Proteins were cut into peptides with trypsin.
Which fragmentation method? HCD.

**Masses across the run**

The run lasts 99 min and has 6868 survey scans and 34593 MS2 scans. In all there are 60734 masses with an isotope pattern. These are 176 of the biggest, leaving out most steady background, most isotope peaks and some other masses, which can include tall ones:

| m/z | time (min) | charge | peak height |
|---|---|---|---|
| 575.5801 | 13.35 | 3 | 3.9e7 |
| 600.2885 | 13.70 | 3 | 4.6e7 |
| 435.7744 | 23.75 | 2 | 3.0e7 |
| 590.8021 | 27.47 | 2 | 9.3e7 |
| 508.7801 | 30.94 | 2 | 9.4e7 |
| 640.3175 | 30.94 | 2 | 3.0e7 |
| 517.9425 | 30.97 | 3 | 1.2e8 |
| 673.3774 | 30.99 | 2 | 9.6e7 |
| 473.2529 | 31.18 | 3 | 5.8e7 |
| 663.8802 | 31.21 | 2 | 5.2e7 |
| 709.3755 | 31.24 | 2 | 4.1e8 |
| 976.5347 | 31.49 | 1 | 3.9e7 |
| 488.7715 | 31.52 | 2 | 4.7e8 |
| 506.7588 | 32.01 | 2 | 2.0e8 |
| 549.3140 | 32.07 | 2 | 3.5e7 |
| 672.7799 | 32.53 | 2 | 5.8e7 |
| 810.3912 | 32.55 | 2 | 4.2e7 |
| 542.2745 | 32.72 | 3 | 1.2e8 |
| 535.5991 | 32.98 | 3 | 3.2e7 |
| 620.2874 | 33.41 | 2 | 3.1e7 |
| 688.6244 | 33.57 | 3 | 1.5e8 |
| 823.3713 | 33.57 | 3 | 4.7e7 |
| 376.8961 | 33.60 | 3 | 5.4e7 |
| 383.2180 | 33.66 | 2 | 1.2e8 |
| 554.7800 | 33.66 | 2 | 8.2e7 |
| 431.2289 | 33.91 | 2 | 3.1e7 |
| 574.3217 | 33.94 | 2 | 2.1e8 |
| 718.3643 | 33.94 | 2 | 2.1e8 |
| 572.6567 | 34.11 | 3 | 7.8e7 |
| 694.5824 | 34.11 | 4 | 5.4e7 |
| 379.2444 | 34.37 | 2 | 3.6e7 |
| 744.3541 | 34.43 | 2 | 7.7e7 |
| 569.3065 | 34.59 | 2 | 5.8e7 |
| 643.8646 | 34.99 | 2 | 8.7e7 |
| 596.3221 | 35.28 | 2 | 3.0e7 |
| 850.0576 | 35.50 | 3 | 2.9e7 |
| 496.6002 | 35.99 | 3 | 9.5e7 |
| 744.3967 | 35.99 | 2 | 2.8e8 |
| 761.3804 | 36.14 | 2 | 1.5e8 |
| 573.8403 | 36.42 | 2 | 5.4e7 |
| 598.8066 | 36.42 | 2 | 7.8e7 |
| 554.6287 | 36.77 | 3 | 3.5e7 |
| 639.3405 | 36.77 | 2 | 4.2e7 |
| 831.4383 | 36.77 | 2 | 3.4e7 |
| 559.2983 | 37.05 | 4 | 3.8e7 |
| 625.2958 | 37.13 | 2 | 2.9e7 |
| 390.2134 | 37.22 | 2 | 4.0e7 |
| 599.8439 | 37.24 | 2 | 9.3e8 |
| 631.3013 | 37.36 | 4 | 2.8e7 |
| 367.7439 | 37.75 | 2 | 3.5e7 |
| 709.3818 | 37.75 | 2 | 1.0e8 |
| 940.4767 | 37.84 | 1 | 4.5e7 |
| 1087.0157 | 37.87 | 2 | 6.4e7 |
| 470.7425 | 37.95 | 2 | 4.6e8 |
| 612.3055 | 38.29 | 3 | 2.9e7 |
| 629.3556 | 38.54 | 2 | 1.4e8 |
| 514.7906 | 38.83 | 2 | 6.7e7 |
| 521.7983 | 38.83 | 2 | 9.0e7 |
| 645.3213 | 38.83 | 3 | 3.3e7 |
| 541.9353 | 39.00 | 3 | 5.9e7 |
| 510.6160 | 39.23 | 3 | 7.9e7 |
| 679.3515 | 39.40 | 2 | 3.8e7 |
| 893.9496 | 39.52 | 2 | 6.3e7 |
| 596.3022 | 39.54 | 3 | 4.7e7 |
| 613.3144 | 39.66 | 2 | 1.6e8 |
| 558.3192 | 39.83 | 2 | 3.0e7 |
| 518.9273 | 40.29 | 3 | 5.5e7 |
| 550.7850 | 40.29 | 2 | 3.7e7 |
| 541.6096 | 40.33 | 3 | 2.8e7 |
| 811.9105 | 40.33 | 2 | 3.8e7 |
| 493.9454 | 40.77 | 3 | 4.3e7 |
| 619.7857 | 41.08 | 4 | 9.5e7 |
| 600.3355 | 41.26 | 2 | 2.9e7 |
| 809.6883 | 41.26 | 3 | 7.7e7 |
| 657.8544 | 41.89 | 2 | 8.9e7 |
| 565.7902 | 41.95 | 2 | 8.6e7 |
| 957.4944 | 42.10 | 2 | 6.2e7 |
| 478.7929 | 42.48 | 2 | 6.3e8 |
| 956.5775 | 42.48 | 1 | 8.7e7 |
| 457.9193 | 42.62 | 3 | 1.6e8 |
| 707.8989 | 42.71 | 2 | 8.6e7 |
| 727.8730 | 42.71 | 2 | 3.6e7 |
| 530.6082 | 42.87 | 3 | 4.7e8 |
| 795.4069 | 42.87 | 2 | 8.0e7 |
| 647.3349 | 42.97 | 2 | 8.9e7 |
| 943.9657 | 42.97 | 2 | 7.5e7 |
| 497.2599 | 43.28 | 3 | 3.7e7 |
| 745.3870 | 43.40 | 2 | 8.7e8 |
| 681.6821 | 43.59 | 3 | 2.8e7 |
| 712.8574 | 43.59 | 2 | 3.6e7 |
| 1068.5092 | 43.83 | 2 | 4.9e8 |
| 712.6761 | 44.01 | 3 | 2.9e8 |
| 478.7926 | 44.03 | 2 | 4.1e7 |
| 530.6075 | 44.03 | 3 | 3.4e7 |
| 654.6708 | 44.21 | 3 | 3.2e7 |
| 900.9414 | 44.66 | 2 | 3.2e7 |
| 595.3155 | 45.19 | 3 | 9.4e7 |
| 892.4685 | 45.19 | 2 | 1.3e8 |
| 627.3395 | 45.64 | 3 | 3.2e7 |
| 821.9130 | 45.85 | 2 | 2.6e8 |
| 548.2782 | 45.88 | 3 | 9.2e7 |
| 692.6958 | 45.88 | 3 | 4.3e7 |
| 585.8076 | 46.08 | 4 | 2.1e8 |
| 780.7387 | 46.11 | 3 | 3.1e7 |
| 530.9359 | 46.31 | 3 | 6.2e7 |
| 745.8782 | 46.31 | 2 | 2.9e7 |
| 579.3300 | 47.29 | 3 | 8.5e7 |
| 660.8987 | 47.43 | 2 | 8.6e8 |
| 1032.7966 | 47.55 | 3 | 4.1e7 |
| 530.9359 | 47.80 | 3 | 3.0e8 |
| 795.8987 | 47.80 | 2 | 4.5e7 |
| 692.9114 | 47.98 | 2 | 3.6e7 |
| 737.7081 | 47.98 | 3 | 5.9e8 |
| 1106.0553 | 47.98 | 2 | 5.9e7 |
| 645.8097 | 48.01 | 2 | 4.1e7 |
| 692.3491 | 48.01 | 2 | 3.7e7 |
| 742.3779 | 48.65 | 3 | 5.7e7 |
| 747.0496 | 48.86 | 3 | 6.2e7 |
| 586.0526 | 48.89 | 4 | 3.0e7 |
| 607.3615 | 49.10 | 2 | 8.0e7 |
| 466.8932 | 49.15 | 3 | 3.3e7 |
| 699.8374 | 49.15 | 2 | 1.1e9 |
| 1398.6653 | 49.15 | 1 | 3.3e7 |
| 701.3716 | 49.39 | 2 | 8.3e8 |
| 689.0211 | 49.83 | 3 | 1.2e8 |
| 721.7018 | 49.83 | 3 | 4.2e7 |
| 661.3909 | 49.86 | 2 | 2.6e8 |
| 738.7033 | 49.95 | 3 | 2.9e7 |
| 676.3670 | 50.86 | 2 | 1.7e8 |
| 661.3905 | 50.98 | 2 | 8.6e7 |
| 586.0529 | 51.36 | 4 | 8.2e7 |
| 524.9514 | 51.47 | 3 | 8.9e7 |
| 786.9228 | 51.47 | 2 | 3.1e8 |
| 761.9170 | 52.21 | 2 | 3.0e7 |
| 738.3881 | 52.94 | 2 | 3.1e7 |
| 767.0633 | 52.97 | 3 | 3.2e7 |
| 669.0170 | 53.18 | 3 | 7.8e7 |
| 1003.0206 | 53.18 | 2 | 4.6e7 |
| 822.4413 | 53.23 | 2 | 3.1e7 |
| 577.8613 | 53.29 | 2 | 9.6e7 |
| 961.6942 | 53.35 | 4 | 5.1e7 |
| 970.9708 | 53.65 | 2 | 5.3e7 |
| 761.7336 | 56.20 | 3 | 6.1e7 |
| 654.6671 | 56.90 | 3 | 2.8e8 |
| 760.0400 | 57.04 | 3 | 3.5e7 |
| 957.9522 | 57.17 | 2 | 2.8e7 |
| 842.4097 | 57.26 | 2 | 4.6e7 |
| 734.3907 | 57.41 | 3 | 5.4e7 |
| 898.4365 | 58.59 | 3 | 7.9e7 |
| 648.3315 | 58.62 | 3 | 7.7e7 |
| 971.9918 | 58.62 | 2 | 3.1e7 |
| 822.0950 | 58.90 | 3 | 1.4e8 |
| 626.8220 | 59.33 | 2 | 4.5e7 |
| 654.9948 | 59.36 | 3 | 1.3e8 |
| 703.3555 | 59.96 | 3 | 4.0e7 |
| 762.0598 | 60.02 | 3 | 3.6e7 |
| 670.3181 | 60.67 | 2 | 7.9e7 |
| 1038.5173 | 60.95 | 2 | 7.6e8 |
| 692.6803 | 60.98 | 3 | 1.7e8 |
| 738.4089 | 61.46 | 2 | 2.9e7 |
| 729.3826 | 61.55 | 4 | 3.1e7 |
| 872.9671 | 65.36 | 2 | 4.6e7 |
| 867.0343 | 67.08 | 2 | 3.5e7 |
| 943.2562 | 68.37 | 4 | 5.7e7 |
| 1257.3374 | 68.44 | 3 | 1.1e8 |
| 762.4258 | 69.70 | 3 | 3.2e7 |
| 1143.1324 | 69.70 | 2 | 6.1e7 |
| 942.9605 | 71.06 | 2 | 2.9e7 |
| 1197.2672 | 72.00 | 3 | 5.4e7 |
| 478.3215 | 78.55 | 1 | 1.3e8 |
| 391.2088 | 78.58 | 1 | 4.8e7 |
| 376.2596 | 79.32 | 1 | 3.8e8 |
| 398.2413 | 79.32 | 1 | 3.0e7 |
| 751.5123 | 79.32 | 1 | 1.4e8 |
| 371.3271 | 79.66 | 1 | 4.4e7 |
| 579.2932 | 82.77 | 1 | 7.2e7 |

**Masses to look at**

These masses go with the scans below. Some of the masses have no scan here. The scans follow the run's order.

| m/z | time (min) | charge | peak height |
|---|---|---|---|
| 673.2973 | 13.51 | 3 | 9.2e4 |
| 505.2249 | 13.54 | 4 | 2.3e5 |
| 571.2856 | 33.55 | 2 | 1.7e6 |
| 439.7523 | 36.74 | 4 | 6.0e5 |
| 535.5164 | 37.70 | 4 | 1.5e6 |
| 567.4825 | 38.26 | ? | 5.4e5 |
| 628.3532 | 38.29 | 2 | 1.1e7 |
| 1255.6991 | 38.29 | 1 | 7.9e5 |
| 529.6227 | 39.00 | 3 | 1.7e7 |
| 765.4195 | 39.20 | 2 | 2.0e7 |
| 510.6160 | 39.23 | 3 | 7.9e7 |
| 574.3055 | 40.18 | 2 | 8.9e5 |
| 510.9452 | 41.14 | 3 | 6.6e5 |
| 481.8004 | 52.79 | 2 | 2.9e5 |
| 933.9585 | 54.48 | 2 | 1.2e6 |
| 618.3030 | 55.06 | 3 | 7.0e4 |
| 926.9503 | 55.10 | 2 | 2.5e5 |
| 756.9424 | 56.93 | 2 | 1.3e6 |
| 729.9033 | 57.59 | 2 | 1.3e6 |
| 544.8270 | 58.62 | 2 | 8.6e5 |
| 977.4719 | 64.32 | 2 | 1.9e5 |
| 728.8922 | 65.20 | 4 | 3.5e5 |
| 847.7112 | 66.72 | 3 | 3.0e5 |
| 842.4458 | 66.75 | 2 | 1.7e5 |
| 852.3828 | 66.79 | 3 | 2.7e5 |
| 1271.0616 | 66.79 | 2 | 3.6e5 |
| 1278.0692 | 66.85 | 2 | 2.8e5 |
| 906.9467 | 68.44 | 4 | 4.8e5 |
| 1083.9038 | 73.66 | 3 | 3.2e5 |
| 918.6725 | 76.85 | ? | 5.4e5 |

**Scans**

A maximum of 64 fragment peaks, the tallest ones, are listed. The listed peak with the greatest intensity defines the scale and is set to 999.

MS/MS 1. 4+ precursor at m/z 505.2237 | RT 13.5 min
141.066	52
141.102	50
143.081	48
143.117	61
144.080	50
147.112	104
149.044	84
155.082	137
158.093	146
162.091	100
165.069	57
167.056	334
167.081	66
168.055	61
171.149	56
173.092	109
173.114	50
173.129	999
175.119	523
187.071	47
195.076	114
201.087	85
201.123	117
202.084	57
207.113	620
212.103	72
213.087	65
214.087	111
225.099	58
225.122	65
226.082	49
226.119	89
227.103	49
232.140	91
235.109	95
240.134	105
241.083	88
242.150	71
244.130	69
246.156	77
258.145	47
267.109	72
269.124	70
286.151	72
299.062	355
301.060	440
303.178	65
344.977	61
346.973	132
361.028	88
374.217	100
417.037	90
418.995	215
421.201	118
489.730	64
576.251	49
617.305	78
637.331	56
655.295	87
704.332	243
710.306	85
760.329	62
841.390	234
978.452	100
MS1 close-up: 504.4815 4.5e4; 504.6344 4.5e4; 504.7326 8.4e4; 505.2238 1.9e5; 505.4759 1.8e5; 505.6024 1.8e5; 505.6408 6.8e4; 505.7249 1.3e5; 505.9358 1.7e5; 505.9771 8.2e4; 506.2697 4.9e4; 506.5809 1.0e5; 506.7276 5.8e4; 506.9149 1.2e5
Putative IDs: {"SISFM(+15.99)QSNEHHSNEAQR": "confident, 99%"}
Explained peaks: 173.129 a2, 175.119 y1, 704.332 y6, 841.390 y7, 158.093 y1-NH3, 421.201 y7(2+), 201.123 b2, 978.452 y8, 374.217 y3, 617.305 y5, 286.151 y2-NH3, 303.178 y2, 489.730 y8(2+)

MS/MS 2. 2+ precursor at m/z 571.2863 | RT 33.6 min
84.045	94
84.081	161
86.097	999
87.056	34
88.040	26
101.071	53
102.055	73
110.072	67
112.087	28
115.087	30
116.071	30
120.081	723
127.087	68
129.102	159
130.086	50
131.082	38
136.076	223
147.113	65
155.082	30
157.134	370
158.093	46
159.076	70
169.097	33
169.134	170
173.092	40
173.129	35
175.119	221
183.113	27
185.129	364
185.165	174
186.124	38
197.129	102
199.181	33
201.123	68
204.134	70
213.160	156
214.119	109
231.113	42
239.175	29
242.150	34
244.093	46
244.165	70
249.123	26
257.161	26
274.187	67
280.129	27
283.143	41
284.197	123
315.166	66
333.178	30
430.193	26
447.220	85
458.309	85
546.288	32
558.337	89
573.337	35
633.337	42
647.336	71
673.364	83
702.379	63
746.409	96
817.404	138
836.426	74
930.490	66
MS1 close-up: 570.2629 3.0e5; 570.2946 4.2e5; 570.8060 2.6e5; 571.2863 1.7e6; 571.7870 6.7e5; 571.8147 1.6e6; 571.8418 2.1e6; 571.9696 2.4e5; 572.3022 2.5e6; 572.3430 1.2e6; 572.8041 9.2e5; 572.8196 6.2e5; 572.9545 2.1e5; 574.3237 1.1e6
Putative IDs: {"TGFYDLQAAR": "confident, 99%"}
Explained peaks: 86.097 imm. L/I, 120.081 imm. F, 136.076 imm. Y, 175.119 y1, 84.045 imm. Q-NH3, 558.337 y5, 673.364 y6, 836.426 y7, 159.076 b2, 101.071 imm. Q, 158.093 y1-NH3, 131.082 a2, 112.087 imm. R-NH3, 88.040 imm. D
Probably mixed in: AIVIVTVNEGK/2 at m/z 571.84, with 147.113 y1, 185.129 b2, 204.134 y2, 284.197 b3, 333.178 y3, 447.220 y4, 546.288 y5, 647.336 y6, 746.409 y7

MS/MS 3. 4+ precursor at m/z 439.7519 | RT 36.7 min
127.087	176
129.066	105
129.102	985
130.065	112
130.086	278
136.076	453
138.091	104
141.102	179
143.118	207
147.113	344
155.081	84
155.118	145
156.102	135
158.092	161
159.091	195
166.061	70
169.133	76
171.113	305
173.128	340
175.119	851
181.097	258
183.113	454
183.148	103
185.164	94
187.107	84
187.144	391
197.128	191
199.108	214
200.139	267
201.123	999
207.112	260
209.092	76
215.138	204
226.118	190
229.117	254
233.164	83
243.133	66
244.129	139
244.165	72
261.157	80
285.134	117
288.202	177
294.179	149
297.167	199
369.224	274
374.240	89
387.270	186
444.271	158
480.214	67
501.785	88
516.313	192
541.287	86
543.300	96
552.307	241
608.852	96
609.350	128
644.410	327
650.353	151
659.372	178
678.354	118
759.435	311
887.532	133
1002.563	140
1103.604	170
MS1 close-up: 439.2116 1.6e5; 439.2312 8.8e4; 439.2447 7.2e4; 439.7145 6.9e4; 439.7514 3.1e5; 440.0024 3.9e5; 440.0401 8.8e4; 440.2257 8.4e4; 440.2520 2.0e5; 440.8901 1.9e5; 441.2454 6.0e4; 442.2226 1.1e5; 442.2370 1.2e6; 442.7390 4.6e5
Putative IDs: {"IDLPTLTDKDKEVIR": "confident, 99%"}
Explained peaks: 201.123 a2, 175.119 y1, 644.410 y5, 759.435 y6, 229.117 b2, 552.307 y9(2+), 516.313 y4, 387.270 y3, 659.372 y11(2+), 288.202 y2, 1103.604 y9, 158.092 y1-NH3, 444.271 y7(2+), 1002.563 y8, 887.532 y7, 609.350 y10(2+)+i, 608.852 y10(2+), 543.300 y9-H2O(2+), 501.785 y8(2+)

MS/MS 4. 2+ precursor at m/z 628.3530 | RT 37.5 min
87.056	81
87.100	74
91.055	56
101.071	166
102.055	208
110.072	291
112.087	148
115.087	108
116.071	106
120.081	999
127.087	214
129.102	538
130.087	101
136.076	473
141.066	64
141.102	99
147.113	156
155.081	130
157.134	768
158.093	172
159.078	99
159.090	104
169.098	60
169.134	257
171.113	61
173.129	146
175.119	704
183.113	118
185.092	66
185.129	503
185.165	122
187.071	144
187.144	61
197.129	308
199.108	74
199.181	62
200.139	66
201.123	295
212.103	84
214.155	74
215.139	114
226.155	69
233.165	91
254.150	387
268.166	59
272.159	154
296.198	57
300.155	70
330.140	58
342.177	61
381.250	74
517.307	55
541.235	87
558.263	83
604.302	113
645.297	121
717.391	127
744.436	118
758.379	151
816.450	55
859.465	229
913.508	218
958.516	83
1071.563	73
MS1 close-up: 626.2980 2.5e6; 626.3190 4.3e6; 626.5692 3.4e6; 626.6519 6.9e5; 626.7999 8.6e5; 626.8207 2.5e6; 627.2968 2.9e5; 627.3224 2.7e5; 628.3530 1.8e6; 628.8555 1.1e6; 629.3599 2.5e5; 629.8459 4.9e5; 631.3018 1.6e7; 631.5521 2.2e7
Putative IDs: {"ALSAPVLSAVGDR": "confident, 99%"}
Explained peaks: 157.134 a2, 175.119 y1, 185.129 b2, 254.150 b3-H2O, 913.508 y9, 158.093 y1-NH3, 272.159 b3, 112.087 imm. R-NH3, 717.391 y7, 604.302 y6, 381.250 internal APVL, 1071.563 y11, 268.166 internal APV, 330.140 y3-NH3, 816.450 y8

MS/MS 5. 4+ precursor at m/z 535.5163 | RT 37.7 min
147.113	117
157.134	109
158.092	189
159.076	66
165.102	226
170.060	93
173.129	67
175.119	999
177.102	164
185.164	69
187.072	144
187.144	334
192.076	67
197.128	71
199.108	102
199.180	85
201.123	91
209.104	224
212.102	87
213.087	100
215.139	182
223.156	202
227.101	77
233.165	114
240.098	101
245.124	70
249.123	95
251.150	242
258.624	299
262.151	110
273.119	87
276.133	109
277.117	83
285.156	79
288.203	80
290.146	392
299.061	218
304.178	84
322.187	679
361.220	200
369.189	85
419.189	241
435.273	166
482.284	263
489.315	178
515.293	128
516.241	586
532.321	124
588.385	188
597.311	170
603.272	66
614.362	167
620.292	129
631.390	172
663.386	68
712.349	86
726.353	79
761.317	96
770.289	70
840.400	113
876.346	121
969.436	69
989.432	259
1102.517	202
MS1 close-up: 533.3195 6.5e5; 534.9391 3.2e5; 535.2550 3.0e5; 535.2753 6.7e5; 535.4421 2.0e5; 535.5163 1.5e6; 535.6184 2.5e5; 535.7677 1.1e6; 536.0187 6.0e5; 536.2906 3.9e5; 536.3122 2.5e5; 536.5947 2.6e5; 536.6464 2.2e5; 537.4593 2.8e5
Putative IDs: {"IAHLLDYNDRPDLSPEDR": "confident, 99%"}
Explained peaks: 175.119 y1, 322.187 b3, 516.241 y4, 290.146 y2, 258.624 y4(2+), 419.189 y3, 158.092 y1-NH3, 597.311 b10-H2O(2+), 435.273 b4, 157.134 a2, 273.119 y2-NH3, 712.349 b12(2+), 369.189 internal DRP, 304.178 b3-H2O, 663.386 b6, 603.272 y5

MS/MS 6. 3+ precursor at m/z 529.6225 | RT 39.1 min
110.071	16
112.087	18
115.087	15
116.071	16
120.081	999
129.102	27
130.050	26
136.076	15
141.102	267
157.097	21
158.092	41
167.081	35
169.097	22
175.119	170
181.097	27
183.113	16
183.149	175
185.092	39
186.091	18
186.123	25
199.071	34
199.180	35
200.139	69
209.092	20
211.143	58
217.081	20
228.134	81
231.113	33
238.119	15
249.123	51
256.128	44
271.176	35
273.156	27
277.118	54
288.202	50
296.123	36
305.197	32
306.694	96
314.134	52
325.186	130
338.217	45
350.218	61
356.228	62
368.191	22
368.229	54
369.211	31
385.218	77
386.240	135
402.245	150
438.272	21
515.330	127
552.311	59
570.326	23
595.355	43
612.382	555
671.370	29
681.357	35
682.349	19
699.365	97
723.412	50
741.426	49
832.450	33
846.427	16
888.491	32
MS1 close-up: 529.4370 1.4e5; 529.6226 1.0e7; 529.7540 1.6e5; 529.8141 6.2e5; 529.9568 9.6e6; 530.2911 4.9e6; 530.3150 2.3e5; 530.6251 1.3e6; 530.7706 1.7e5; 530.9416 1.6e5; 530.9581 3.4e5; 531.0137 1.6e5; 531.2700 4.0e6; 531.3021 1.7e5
Putative IDs: {"(+57.02)-KSLPSEFEPINLR": "likely, 80%", "K(+57.02)SLPSEFEPINLR": "unlikely, 10%"}
Explained peaks, taking the likeliest candidate: 120.081 imm. F, 612.382 y5, 183.149 internal LP-CO, 175.119 y1, 402.245 y3, 386.240 b3, 325.186 internal PIN, 515.330 y4, 699.365 b6, 306.694 y5(2+), 228.134 internal IN, 385.218 y3-NH3, 200.139 internal IN-CO, 552.311 b5-H2O, 211.143 internal LP, 277.118 internal EF, 368.229 b3-H2O, 314.134 internal PSE, 249.123 internal EF-CO, 723.412 y6-H2O, 288.202 y2, 741.426 y6, 256.128 b2-NH3, 595.355 y5-NH3, 158.092 y1-NH3, 185.092 internal PS, 296.123 internal PSE-H2O, 271.176 y2-NH3, 681.357 b6-H2O, 167.081 internal PS-H2O, 199.071 internal SE-H2O, 888.491 y7, 369.211 b3-NH3, 671.370 a6, 273.156 b2, 186.123 b1, 570.326 b5, 438.272 internal PINL, 157.097 internal PS-CO, 217.081 internal SE, 112.087 imm. R-NH3, 846.427 b7

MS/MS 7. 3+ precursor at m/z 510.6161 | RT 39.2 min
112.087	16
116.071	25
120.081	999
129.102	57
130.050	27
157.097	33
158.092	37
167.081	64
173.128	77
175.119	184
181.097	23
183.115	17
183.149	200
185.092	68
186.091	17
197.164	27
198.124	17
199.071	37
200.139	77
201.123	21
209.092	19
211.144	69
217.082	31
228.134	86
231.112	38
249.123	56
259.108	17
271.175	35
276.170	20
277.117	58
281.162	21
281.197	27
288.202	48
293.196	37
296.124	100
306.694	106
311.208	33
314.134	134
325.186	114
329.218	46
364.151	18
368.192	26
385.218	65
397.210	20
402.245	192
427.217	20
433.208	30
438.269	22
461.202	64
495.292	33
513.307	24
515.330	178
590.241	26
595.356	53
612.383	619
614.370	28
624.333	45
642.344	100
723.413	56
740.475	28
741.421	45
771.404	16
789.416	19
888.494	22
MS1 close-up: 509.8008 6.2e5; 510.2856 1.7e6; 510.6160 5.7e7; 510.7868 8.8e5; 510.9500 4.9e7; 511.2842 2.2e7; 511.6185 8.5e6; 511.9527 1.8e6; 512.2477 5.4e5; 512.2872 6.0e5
Putative IDs: {"KSLPSEFEPINLR": "confident, 99%"}
Explained peaks: 120.081 imm. F, 612.383 y5, 183.149 internal LP-CO, 402.245 y3, 175.119 y1, 515.330 y4, 314.134 internal PSE, 325.186 internal PIN, 306.694 y5(2+), 296.124 internal PSE-H2O, 642.344 b6, 228.134 internal IN, 200.139 internal IN-CO, 173.128 internal SL-CO, 211.144 internal LP, 185.092 internal PS, 385.218 y3-NH3, 461.202 internal PSEF, 167.081 internal PS-H2O, 277.117 internal EF, 249.123 internal EF-CO, 723.413 y6-H2O, 595.356 y5-NH3, 288.202 y2, 329.218 b3, 624.333 b6-H2O, 741.421 y6, 199.071 internal SE-H2O, 158.092 y1-NH3, 271.175 y2-NH3, 157.097 internal PS-CO, 311.208 b3-H2O, 495.292 b5-H2O, 217.082 internal SE, 590.241 internal PSEFE, 513.307 b5, 888.494 y7, 438.269 internal PINL, 201.123 internal SL, 427.217 internal LPSE, 789.416 b7, 364.151 internal SEF, 198.124 b2-H2O, 259.108 internal EF-H2O, 112.087 imm. R-NH3, 771.404 b7-H2O

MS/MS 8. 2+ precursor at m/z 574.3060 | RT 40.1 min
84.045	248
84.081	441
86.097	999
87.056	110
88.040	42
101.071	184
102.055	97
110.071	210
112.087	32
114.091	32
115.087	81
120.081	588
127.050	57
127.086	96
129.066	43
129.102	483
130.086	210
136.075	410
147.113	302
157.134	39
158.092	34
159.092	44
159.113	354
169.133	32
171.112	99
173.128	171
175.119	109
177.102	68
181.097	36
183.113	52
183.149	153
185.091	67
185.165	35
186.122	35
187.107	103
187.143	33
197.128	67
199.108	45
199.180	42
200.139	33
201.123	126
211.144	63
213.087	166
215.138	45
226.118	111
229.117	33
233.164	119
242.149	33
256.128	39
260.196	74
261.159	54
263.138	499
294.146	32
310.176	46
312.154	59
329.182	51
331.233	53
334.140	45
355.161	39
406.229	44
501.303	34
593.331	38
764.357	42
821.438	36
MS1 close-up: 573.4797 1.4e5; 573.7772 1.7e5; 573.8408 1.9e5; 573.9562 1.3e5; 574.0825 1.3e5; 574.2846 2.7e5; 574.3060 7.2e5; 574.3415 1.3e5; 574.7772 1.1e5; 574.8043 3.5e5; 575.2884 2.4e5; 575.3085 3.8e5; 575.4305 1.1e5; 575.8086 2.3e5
Putative IDs: {"TPQEVFDALK": "confident, 99%"}
Explained peaks: 86.097 imm. L/I, 120.081 imm. F, 129.102 y1-H2O, 84.081 imm. K-NH3, 147.113 y1, 84.045 imm. E-H2O, 130.086 y1-NH3, 101.071 imm. Q, 171.112 a2, 102.055 imm. E, 260.196 y2, 331.233 y3, 334.140 internal FDA, 199.108 b2, 88.040 imm. D, 355.161 internal PQE, 593.331 y5, 821.438 y7, 181.097 b2-H2O

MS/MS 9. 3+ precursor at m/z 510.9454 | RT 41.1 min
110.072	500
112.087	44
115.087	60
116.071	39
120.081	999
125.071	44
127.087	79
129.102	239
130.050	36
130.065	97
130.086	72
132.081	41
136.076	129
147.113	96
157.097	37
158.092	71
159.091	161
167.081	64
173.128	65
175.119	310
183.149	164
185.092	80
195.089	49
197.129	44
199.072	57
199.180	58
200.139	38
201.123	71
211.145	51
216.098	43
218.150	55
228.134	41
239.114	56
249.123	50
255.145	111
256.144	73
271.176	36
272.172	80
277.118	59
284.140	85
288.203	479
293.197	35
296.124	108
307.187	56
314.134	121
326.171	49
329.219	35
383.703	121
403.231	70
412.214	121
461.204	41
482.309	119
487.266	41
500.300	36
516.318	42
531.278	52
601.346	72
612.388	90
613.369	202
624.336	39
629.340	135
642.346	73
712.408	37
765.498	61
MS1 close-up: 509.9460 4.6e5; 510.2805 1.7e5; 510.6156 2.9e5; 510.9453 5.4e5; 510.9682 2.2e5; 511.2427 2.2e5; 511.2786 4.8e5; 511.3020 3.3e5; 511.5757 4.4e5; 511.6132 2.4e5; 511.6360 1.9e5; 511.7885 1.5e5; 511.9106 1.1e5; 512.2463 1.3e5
Relative to scan 7, the neutral mass is about 0.99 Da heavier. Recurring here: scan 7's b3, b6, y1 and y2. Shifted by that mass, divided by the ion's charge: that scan's y3 to 403.231, y4 to 516.318, y5 to 613.369, y5(2+) to 307.187.
Putative IDs: {"KSLPSEFEPIN(+0.98)LR": "confident, 99%"}
Explained peaks: 120.081 imm. F, 288.203 y2, 175.119 y1, 613.369 y5, 314.134 internal PSE, 296.124 internal PSE-H2O, 642.346 b6, 158.092 y1-NH3, 403.231 y3, 307.187 y5(2+), 326.171 internal PIN(+0.98), 112.087 imm. R-NH3, 516.318 y4, 461.204 internal PSEF, 624.336 b6-H2O, 271.176 y2-NH3, 329.219 b3

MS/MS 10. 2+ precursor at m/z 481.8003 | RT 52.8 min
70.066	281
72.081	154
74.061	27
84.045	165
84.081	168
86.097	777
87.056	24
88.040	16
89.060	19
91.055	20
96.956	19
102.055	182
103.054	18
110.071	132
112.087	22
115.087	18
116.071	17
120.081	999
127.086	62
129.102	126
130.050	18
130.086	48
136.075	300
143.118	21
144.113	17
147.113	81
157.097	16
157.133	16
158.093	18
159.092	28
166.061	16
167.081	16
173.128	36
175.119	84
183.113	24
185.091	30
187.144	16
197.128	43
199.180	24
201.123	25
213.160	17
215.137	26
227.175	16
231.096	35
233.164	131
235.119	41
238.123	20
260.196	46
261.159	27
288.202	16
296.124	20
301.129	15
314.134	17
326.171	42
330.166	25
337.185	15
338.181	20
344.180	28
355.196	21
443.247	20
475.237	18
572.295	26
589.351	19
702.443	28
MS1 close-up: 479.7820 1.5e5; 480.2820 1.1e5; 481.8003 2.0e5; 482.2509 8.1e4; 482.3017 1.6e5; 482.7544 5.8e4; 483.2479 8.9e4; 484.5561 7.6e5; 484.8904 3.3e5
Putative IDs: {"FLITDILK": "unlikely, 25%", "FLLTEVLK": "unlikely, 10%", "anything else": "likely, 65%"}
Explained peaks, taking the likeliest candidate: 120.081 imm. F, 86.097 imm. L/I, 84.081 imm. K-NH3, 233.164 a2, 129.102 y1-H2O, 147.113 y1, 130.086 y1-NH3, 260.196 y2, 197.128 internal IT-H2O, 702.443 y6, 261.159 b2, 74.061 imm. T, 215.137 internal IT, 330.166 internal ITD, 199.180 internal LI-CO, 443.247 internal LITD, 589.351 y5, 227.175 internal LI, 88.040 imm. D, 187.144 internal IT-CO

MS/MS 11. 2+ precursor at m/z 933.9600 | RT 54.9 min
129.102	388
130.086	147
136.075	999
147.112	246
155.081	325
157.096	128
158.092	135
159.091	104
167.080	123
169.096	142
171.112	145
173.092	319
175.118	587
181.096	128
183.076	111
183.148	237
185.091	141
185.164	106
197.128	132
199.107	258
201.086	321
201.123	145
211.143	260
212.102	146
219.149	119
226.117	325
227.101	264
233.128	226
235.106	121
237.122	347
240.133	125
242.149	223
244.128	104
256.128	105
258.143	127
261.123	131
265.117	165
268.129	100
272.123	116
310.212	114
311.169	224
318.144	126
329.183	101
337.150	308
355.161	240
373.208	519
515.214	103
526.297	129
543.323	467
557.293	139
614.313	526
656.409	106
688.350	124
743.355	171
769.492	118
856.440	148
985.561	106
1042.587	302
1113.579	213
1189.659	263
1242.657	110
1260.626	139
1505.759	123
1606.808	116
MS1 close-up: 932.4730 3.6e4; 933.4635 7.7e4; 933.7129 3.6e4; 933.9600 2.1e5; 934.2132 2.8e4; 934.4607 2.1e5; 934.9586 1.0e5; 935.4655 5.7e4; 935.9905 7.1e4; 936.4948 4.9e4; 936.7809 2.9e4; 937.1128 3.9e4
Putative IDs: not identified

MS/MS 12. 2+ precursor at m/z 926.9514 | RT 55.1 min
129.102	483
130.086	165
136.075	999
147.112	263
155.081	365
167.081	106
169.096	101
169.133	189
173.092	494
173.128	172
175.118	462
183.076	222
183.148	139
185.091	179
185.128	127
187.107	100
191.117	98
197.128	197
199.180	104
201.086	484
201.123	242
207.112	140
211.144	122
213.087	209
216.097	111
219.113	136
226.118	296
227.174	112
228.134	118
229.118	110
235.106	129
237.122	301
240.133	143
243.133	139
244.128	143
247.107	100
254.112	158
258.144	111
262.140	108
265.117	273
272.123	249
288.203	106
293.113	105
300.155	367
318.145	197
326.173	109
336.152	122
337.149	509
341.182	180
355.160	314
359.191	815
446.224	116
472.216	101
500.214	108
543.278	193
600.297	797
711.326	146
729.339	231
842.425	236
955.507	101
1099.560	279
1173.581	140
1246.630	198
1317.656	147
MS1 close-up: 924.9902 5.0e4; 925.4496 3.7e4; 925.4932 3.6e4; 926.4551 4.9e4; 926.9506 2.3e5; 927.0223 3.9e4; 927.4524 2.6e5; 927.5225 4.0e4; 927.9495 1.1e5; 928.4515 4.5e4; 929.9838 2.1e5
Putative IDs: {"EAATYAFGSILEGPSPDK": "confident, 99%"}
Explained peaks: 136.075 imm. Y, 359.191 y3, 600.297 y6, 173.092 a2, 201.086 b2, 129.102 y1-H2O, 300.155 internal LEG, 155.081 internal GP, 355.160 b4-H2O, 237.122 internal TY-CO, 1099.560 y11, 265.117 internal TY, 147.112 y1, 272.123 b3, 201.123 internal SI, 842.425 y8, 729.339 y7, 183.076 b2-H2O, 213.087 internal PD, 1246.630 y12, 318.145 internal ATY-H2O, 543.278 y5, 341.182 y3-H2O, 185.091 internal PS, 173.128 internal SI-CO, 130.086 y1-NH3, 254.112 b3-H2O, 1317.656 y13, 711.326 y7-H2O, 244.128 a3, 240.133 internal GSI-H2O, 207.112 internal YA-CO, 243.133 internal LE, 219.113 internal AF, 235.106 internal YA, 336.152 internal ATY, 446.224 y4, 227.174 internal IL, 258.144 internal GSI, 262.140 y2, 167.081 internal PS-H2O, 199.180 internal IL-CO, 955.507 y9, 247.107 internal TY-H2O, 191.117 internal AF-CO

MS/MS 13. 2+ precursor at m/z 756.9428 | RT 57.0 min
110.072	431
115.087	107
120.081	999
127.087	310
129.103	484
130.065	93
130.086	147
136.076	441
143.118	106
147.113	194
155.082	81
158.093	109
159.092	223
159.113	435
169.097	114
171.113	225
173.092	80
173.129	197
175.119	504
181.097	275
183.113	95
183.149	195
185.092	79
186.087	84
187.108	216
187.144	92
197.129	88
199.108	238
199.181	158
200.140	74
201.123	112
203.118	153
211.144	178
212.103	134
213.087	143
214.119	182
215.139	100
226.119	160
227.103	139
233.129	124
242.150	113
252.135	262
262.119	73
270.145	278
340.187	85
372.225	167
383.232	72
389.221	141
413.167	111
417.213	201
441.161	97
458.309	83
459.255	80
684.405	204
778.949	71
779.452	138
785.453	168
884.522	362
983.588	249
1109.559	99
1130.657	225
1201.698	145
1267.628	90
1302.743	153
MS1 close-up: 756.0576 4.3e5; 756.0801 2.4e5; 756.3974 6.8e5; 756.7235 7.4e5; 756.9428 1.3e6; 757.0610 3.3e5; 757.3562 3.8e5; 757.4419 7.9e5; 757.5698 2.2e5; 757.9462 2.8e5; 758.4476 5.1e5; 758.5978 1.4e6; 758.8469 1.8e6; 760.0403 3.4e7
Putative IDs: {"IPTAFVVTPELVAR": "confident, 99%"}
Explained peaks: 120.081 imm. F, 175.119 y1, 884.522 y8, 270.145 internal PTA, 252.135 internal PTA-H2O, 983.588 y9, 1130.657 y10, 684.405 y6, 417.213 internal PTAF, 183.149 a2, 211.144 b2, 785.453 y7, 1302.743 y12, 1201.698 y11, 158.093 y1-NH3, 340.187 internal PEL, 458.309 y4, 383.232 b4

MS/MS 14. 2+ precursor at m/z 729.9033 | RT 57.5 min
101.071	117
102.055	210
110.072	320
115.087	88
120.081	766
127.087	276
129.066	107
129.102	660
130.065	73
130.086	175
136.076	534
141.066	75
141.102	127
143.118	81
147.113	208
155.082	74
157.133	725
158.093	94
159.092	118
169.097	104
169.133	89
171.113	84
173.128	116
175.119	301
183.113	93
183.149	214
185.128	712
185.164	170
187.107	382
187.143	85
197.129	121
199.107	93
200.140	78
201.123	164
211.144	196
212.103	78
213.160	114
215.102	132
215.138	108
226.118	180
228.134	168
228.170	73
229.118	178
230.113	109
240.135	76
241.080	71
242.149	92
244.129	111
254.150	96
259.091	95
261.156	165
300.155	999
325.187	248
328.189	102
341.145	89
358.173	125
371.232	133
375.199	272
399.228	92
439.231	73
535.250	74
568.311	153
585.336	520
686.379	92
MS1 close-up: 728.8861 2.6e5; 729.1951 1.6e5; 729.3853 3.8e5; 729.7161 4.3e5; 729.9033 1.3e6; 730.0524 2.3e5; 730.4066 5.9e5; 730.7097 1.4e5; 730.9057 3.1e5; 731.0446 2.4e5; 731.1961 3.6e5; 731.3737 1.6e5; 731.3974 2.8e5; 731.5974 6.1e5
Putative IDs: {"ALDVLNFTPLNNK": "confident, 99%"}
Explained peaks: 300.155 b3, 120.081 imm. F, 157.133 a2, 185.128 b2, 129.102 y1-H2O, 585.336 y5, 187.107 internal DV-CO, 375.199 y3, 325.187 internal PLN, 183.149 internal PL-CO, 147.113 y1, 211.144 internal PL, 229.118 internal LD, 130.086 y1-NH3, 185.164 internal VL-CO, 228.134 internal LN, 261.156 y2, 201.123 internal LD-CO, 568.311 y5-NH3, 215.102 internal DV, 358.173 y3-NH3, 213.160 internal VL, 244.129 y2-NH3, 328.189 internal LDV, 199.107 internal TP, 399.228 b4, 686.379 y6, 171.113 internal TP-CO, 200.140 internal LN-CO, 439.231 internal PLNN

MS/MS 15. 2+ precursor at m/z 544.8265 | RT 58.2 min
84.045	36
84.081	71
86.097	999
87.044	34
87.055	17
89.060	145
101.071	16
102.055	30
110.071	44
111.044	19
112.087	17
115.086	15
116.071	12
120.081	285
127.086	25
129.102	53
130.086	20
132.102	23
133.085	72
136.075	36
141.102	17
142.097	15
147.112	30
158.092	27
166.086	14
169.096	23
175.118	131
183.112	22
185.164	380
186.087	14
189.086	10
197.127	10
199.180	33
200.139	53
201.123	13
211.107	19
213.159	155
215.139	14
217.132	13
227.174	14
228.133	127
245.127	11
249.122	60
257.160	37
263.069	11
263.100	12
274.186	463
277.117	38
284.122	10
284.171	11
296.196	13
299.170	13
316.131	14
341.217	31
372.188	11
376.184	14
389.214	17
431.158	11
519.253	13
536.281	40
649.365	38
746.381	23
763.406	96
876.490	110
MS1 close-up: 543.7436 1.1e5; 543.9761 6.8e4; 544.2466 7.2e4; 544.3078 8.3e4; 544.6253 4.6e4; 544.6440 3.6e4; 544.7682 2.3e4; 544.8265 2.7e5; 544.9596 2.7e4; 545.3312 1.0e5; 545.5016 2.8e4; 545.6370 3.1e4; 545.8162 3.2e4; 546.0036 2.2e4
Putative IDs: {"VIINIFDVR": "confident, 99%"}
Explained peaks: 86.097 imm. L/I, 274.186 y2, 185.164 a2, 120.081 imm. F, 213.159 b2, 175.118 y1, 228.133 internal IN, 876.490 y7, 763.406 y6, 200.139 internal IN-CO, 536.281 y4, 649.365 y5, 257.160 y2-NH3, 199.180 internal II-CO, 341.217 internal IIN, 158.092 y1-NH3, 746.381 y6-NH3, 389.214 y3, 87.055 imm. N, 112.087 imm. R-NH3, 227.174 internal II, 376.184 internal IFD, 519.253 y4-NH3, 263.100 internal FD, 372.188 y3-NH3

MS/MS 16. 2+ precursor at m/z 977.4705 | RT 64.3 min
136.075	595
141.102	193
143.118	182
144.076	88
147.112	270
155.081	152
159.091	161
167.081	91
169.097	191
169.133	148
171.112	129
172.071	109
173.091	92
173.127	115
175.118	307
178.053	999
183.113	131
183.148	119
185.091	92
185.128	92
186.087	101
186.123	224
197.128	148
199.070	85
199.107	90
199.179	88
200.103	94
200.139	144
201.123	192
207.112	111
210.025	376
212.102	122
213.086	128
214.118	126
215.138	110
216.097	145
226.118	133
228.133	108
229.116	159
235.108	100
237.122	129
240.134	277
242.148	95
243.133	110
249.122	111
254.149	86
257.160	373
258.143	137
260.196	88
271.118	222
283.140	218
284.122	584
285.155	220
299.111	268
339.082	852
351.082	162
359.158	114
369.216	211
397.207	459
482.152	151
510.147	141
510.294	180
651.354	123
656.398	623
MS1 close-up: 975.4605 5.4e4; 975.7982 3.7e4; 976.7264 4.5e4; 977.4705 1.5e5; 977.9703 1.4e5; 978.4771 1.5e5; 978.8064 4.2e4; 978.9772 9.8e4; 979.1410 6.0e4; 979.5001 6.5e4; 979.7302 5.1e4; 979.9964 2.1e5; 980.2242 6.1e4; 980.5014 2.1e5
Putative IDs: no reliable match

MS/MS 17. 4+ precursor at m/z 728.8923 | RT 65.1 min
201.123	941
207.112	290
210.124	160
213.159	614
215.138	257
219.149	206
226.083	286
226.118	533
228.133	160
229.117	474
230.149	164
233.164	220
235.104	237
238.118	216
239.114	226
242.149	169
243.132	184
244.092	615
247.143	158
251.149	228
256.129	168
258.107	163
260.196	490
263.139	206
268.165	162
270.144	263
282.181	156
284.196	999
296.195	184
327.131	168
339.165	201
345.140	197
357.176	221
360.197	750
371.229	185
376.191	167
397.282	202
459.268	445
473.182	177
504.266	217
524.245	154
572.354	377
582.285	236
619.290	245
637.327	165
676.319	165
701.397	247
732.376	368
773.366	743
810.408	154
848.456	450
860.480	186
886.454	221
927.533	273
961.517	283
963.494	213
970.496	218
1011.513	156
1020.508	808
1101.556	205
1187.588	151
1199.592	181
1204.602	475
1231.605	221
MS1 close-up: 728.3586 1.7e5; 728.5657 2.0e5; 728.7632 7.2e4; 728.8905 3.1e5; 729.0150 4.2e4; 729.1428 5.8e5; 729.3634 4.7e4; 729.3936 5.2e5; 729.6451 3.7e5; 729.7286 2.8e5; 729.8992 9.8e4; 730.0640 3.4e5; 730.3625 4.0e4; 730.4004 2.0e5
Putative IDs: {"VVVSTSSSLLHTAVDLVNETKLDDEIK": "probable, 90%"}
Explained peaks: 260.196 y2, 1204.602 y10, 732.376 y6, 961.517 y8, 619.290 y5, 970.496 y17(2+), 504.266 y4, 371.229 y3-H2O

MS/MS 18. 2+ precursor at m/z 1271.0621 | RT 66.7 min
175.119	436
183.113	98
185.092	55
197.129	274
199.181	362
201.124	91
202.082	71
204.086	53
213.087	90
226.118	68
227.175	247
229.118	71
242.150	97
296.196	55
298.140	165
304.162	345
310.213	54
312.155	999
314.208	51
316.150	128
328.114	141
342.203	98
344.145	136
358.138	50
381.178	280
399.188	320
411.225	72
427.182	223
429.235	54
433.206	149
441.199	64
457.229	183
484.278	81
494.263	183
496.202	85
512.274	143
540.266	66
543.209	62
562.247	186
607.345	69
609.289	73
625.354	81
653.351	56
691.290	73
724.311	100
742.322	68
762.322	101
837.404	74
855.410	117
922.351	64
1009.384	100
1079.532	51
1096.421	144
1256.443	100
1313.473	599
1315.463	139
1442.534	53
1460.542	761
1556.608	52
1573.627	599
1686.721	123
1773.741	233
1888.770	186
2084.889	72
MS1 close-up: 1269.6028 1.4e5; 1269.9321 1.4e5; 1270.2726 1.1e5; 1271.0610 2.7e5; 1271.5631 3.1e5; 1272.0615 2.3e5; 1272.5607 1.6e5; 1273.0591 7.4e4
Putative IDs: {"LLDDPVDSIIFGC(+57.02)SSC(+57.02)AEEEER": "confident, 99%"}
Explained peaks: 312.155 internal DPV, 1460.542 y12, 1313.473 y11, 1573.627 y13, 175.119 y1, 199.181 a2, 304.162 y2, 399.188 internal PVDS, 197.129 internal PV, 227.175 b2, 1773.741 y15, 427.182 internal DDPV, 1888.770 y16, 562.247 y4, 457.229 b4, 298.140 internal DSI-H2O, 433.206 y3, 1096.421 y9, 512.274 internal PVDSI, 328.114 internal DDP, 344.145 internal LDD, 316.150 internal DSI, 1686.721 y14, 855.410 b8, 762.322 y6, 1009.384 y8, 1256.443 y10, 183.113 internal SI-H2O, 342.203 b3, 201.124 internal SI, 213.087 internal DP, 625.354 a6, 837.404 b8-H2O, 691.290 y5, 2084.889 y18, 229.118 internal LD, 922.351 y7, 441.199 internal LDDP, 653.351 b6, 185.092 internal DP-CO, 429.235 a4, 1442.534 y12-H2O, 1556.608 y13-NH3, 314.208 a3

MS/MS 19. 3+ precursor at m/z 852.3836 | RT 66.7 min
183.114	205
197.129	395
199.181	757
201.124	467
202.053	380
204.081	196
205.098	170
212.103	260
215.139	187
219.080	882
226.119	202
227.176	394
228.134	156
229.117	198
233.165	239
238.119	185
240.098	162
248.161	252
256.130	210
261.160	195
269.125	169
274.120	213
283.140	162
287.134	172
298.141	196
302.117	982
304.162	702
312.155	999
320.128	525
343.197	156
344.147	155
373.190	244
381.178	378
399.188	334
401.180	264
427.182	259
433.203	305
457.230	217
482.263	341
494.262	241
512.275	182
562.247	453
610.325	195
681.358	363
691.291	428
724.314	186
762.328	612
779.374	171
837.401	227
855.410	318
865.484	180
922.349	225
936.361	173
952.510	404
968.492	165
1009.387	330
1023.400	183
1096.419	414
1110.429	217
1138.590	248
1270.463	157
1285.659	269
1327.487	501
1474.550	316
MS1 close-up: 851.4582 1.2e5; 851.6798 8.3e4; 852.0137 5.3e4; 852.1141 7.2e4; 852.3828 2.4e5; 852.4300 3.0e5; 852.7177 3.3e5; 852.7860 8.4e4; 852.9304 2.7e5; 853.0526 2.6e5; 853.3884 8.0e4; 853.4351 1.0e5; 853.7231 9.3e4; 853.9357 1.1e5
Relative to scan 18, this peptide measures about 14.02 Da heavier. Recurring here: scan 18's y2, y3, y4, y5, y6, y7, y8 and y9. Shifted by that mass: scan 18's y10 to 1270.463, y11 to 1327.487, y12 to 1474.550.
Putative IDs: {"LLDDPVDSIIFGC(+71.04)SSC(+57.02)AEEEER": "probable, 90%"}
Explained peaks: 312.155 internal DPV, 199.181 a2, 304.162 y2, 762.328 y6, 1327.487 y11, 562.247 y4, 691.291 y5, 1096.419 y9, 227.176 b2, 399.188 internal PVDS, 1009.387 y8, 855.410 b8, 1474.550 y12, 433.203 y3, 1285.659 b12, 427.182 internal DDPV, 837.401 b8-H2O, 922.349 y7, 457.230 b4, 512.275 internal PVDSI, 287.134 y2-NH3, 968.492 b9, 1270.463 y10, 344.147 internal LDD

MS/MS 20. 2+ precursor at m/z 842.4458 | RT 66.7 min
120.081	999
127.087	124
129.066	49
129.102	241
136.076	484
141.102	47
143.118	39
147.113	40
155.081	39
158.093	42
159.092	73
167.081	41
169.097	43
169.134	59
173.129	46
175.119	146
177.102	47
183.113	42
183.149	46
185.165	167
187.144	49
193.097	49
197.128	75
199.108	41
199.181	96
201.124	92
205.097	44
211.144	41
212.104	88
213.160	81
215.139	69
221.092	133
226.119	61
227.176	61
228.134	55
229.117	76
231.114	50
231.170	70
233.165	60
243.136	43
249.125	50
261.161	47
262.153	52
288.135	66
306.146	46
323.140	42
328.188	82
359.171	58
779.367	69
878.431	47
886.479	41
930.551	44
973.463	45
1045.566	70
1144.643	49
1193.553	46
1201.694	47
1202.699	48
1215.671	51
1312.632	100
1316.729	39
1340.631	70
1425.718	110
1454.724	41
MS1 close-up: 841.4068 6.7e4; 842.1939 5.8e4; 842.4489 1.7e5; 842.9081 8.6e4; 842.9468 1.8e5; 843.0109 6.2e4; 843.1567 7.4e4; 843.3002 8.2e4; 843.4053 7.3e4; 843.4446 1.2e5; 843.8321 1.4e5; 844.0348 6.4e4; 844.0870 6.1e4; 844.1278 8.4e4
Putative IDs: {"YGFTAVDRPEGFLVL": "probable, 90%"}
Explained peaks: 120.081 imm. F, 136.076 imm. Y, 221.092 b2, 1312.632 a12, 213.160 y2-H2O, 1340.631 b12, 231.170 y2, 1045.566 y9, 288.135 internal GFT-H2O, 1215.671 y11, 193.097 a2, 1144.643 y10, 1193.553 b11, 306.146 internal GFT, 930.551 y8, 1316.729 y12

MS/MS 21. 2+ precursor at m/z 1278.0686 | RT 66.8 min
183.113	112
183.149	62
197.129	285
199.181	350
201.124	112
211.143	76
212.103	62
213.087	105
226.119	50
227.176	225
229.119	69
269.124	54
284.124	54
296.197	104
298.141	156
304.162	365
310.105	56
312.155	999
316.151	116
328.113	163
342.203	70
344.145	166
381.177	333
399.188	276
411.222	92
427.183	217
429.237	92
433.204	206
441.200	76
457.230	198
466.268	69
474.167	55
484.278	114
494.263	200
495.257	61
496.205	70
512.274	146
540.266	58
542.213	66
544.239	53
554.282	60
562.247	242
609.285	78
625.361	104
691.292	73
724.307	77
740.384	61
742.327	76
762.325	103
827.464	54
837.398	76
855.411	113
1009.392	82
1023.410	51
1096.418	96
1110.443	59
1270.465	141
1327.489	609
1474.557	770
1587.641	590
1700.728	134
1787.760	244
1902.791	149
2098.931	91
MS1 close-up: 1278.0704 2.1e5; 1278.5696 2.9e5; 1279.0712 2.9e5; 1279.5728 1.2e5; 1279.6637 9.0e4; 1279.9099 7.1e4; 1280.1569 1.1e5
The same neutral mass as scan 19, in a different charge state and at about the same time. Recurring here: that scan's y4, y5, y6, y8, y9, y10, y11 and y12.
Putative IDs: {"LLDDPVDSIIFGC(+71.04)SSC(+57.02)AEEEER": "probable, 90%"}
Explained peaks: 312.155 internal DPV, 1474.557 y12, 1327.489 y11, 1587.641 y13, 304.162 y2, 199.181 a2, 197.129 internal PV, 399.188 internal PVDS, 1787.760 y15, 562.247 y4, 227.176 b2, 427.183 internal DDPV, 433.204 y3, 457.230 b4, 344.145 internal LDD, 328.113 internal DDP, 298.141 internal DSI-H2O, 1902.791 y16, 512.274 internal PVDSI, 1270.465 y10, 1700.728 y14, 316.151 internal DSI, 855.411 b8, 183.113 internal SI-H2O, 201.124 internal SI, 213.087 internal DP, 762.325 y6, 1096.418 y9, 429.237 a4, 1009.392 y8, 837.398 b8-H2O, 441.200 internal LDDP, 691.292 y5, 342.203 b3, 229.119 internal LD, 554.282 b5, 544.239 y4-H2O

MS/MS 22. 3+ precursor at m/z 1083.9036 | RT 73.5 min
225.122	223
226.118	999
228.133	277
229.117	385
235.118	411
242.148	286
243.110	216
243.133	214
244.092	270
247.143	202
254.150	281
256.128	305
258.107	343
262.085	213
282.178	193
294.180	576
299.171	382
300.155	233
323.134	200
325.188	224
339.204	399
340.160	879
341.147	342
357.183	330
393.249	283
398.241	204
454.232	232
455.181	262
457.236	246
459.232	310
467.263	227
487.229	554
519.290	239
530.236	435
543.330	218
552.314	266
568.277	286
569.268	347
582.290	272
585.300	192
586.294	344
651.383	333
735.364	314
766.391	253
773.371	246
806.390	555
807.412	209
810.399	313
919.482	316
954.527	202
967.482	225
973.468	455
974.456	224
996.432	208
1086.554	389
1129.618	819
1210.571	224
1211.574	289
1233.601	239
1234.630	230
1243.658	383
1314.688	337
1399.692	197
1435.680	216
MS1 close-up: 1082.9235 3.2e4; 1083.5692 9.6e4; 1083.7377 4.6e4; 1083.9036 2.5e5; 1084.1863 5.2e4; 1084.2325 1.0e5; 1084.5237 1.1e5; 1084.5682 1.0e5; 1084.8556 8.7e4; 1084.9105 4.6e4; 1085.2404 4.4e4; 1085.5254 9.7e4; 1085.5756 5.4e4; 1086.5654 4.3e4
Putative IDs: {"NPQDLLLEAIHSAGFSGALANPLLASESAVSR via the M+1 peak": "probable, 90%"}
Explained peaks: 340.160 b3, 1129.618 y11, 806.390 y8, 1243.658 y12, 299.171 internal LAN, 341.147 internal PQD, 1314.688 y13, 919.482 y9, 735.364 y7, 242.148 internal GAL, 568.277 b5, 455.181 b4, 519.290 y5, 325.188 internal NPL, 323.134 b3-NH3

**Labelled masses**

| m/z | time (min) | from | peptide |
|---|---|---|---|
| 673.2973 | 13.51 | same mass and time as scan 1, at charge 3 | SISFM(+15.99)QSNEHHSNEAQR |
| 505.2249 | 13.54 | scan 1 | SISFM(+15.99)QSNEHHSNEAQR |
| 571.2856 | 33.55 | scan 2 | TGFYDLQAAR |
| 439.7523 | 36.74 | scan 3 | IDLPTLTDKDKEVIR |
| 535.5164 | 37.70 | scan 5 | IAHLLDYNDRPDLSPEDR |
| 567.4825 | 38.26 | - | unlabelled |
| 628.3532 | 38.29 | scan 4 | ALSAPVLSAVGDR |
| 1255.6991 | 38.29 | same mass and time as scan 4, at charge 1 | ALSAPVLSAVGDR |
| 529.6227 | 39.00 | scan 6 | (+57.02)-KSLPSEFEPINLR (site uncertain) |
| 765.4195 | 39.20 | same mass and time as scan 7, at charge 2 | KSLPSEFEPINLR |
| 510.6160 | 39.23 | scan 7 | KSLPSEFEPINLR |
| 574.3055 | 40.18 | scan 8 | TPQEVFDALK |
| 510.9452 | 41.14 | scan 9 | KSLPSEFEPIN(+0.98)LR |
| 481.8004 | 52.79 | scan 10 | FLITDILK (only a guess) |
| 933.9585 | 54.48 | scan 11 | unlabelled |
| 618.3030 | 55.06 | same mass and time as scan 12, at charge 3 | EAATYAFGSILEGPSPDK |
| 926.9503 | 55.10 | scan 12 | EAATYAFGSILEGPSPDK |
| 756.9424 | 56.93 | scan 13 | IPTAFVVTPELVAR |
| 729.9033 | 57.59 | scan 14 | ALDVLNFTPLNNK |
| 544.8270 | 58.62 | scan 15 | VIINIFDVR |
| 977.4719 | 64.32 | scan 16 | unlabelled |
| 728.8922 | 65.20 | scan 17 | VVVSTSSSLLHTAVDLVNETKLDDEIK |
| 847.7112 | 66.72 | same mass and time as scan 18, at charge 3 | LLDDPVDSIIFGC(+57.02)SSC(+57.02)AEEEER |
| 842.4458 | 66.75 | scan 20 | YGFTAVDRPEGFLVL |
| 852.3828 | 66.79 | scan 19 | LLDDPVDSIIFGC(+71.04)SSC(+57.02)AEEEER |
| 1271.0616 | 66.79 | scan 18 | LLDDPVDSIIFGC(+57.02)SSC(+57.02)AEEEER |
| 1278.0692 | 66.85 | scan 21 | LLDDPVDSIIFGC(+71.04)SSC(+57.02)AEEEER |
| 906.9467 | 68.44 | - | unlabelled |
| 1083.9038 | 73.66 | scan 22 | NPQDLLLEAIHSAGFSGALANPLLASESAVSR via the M+1 peak |
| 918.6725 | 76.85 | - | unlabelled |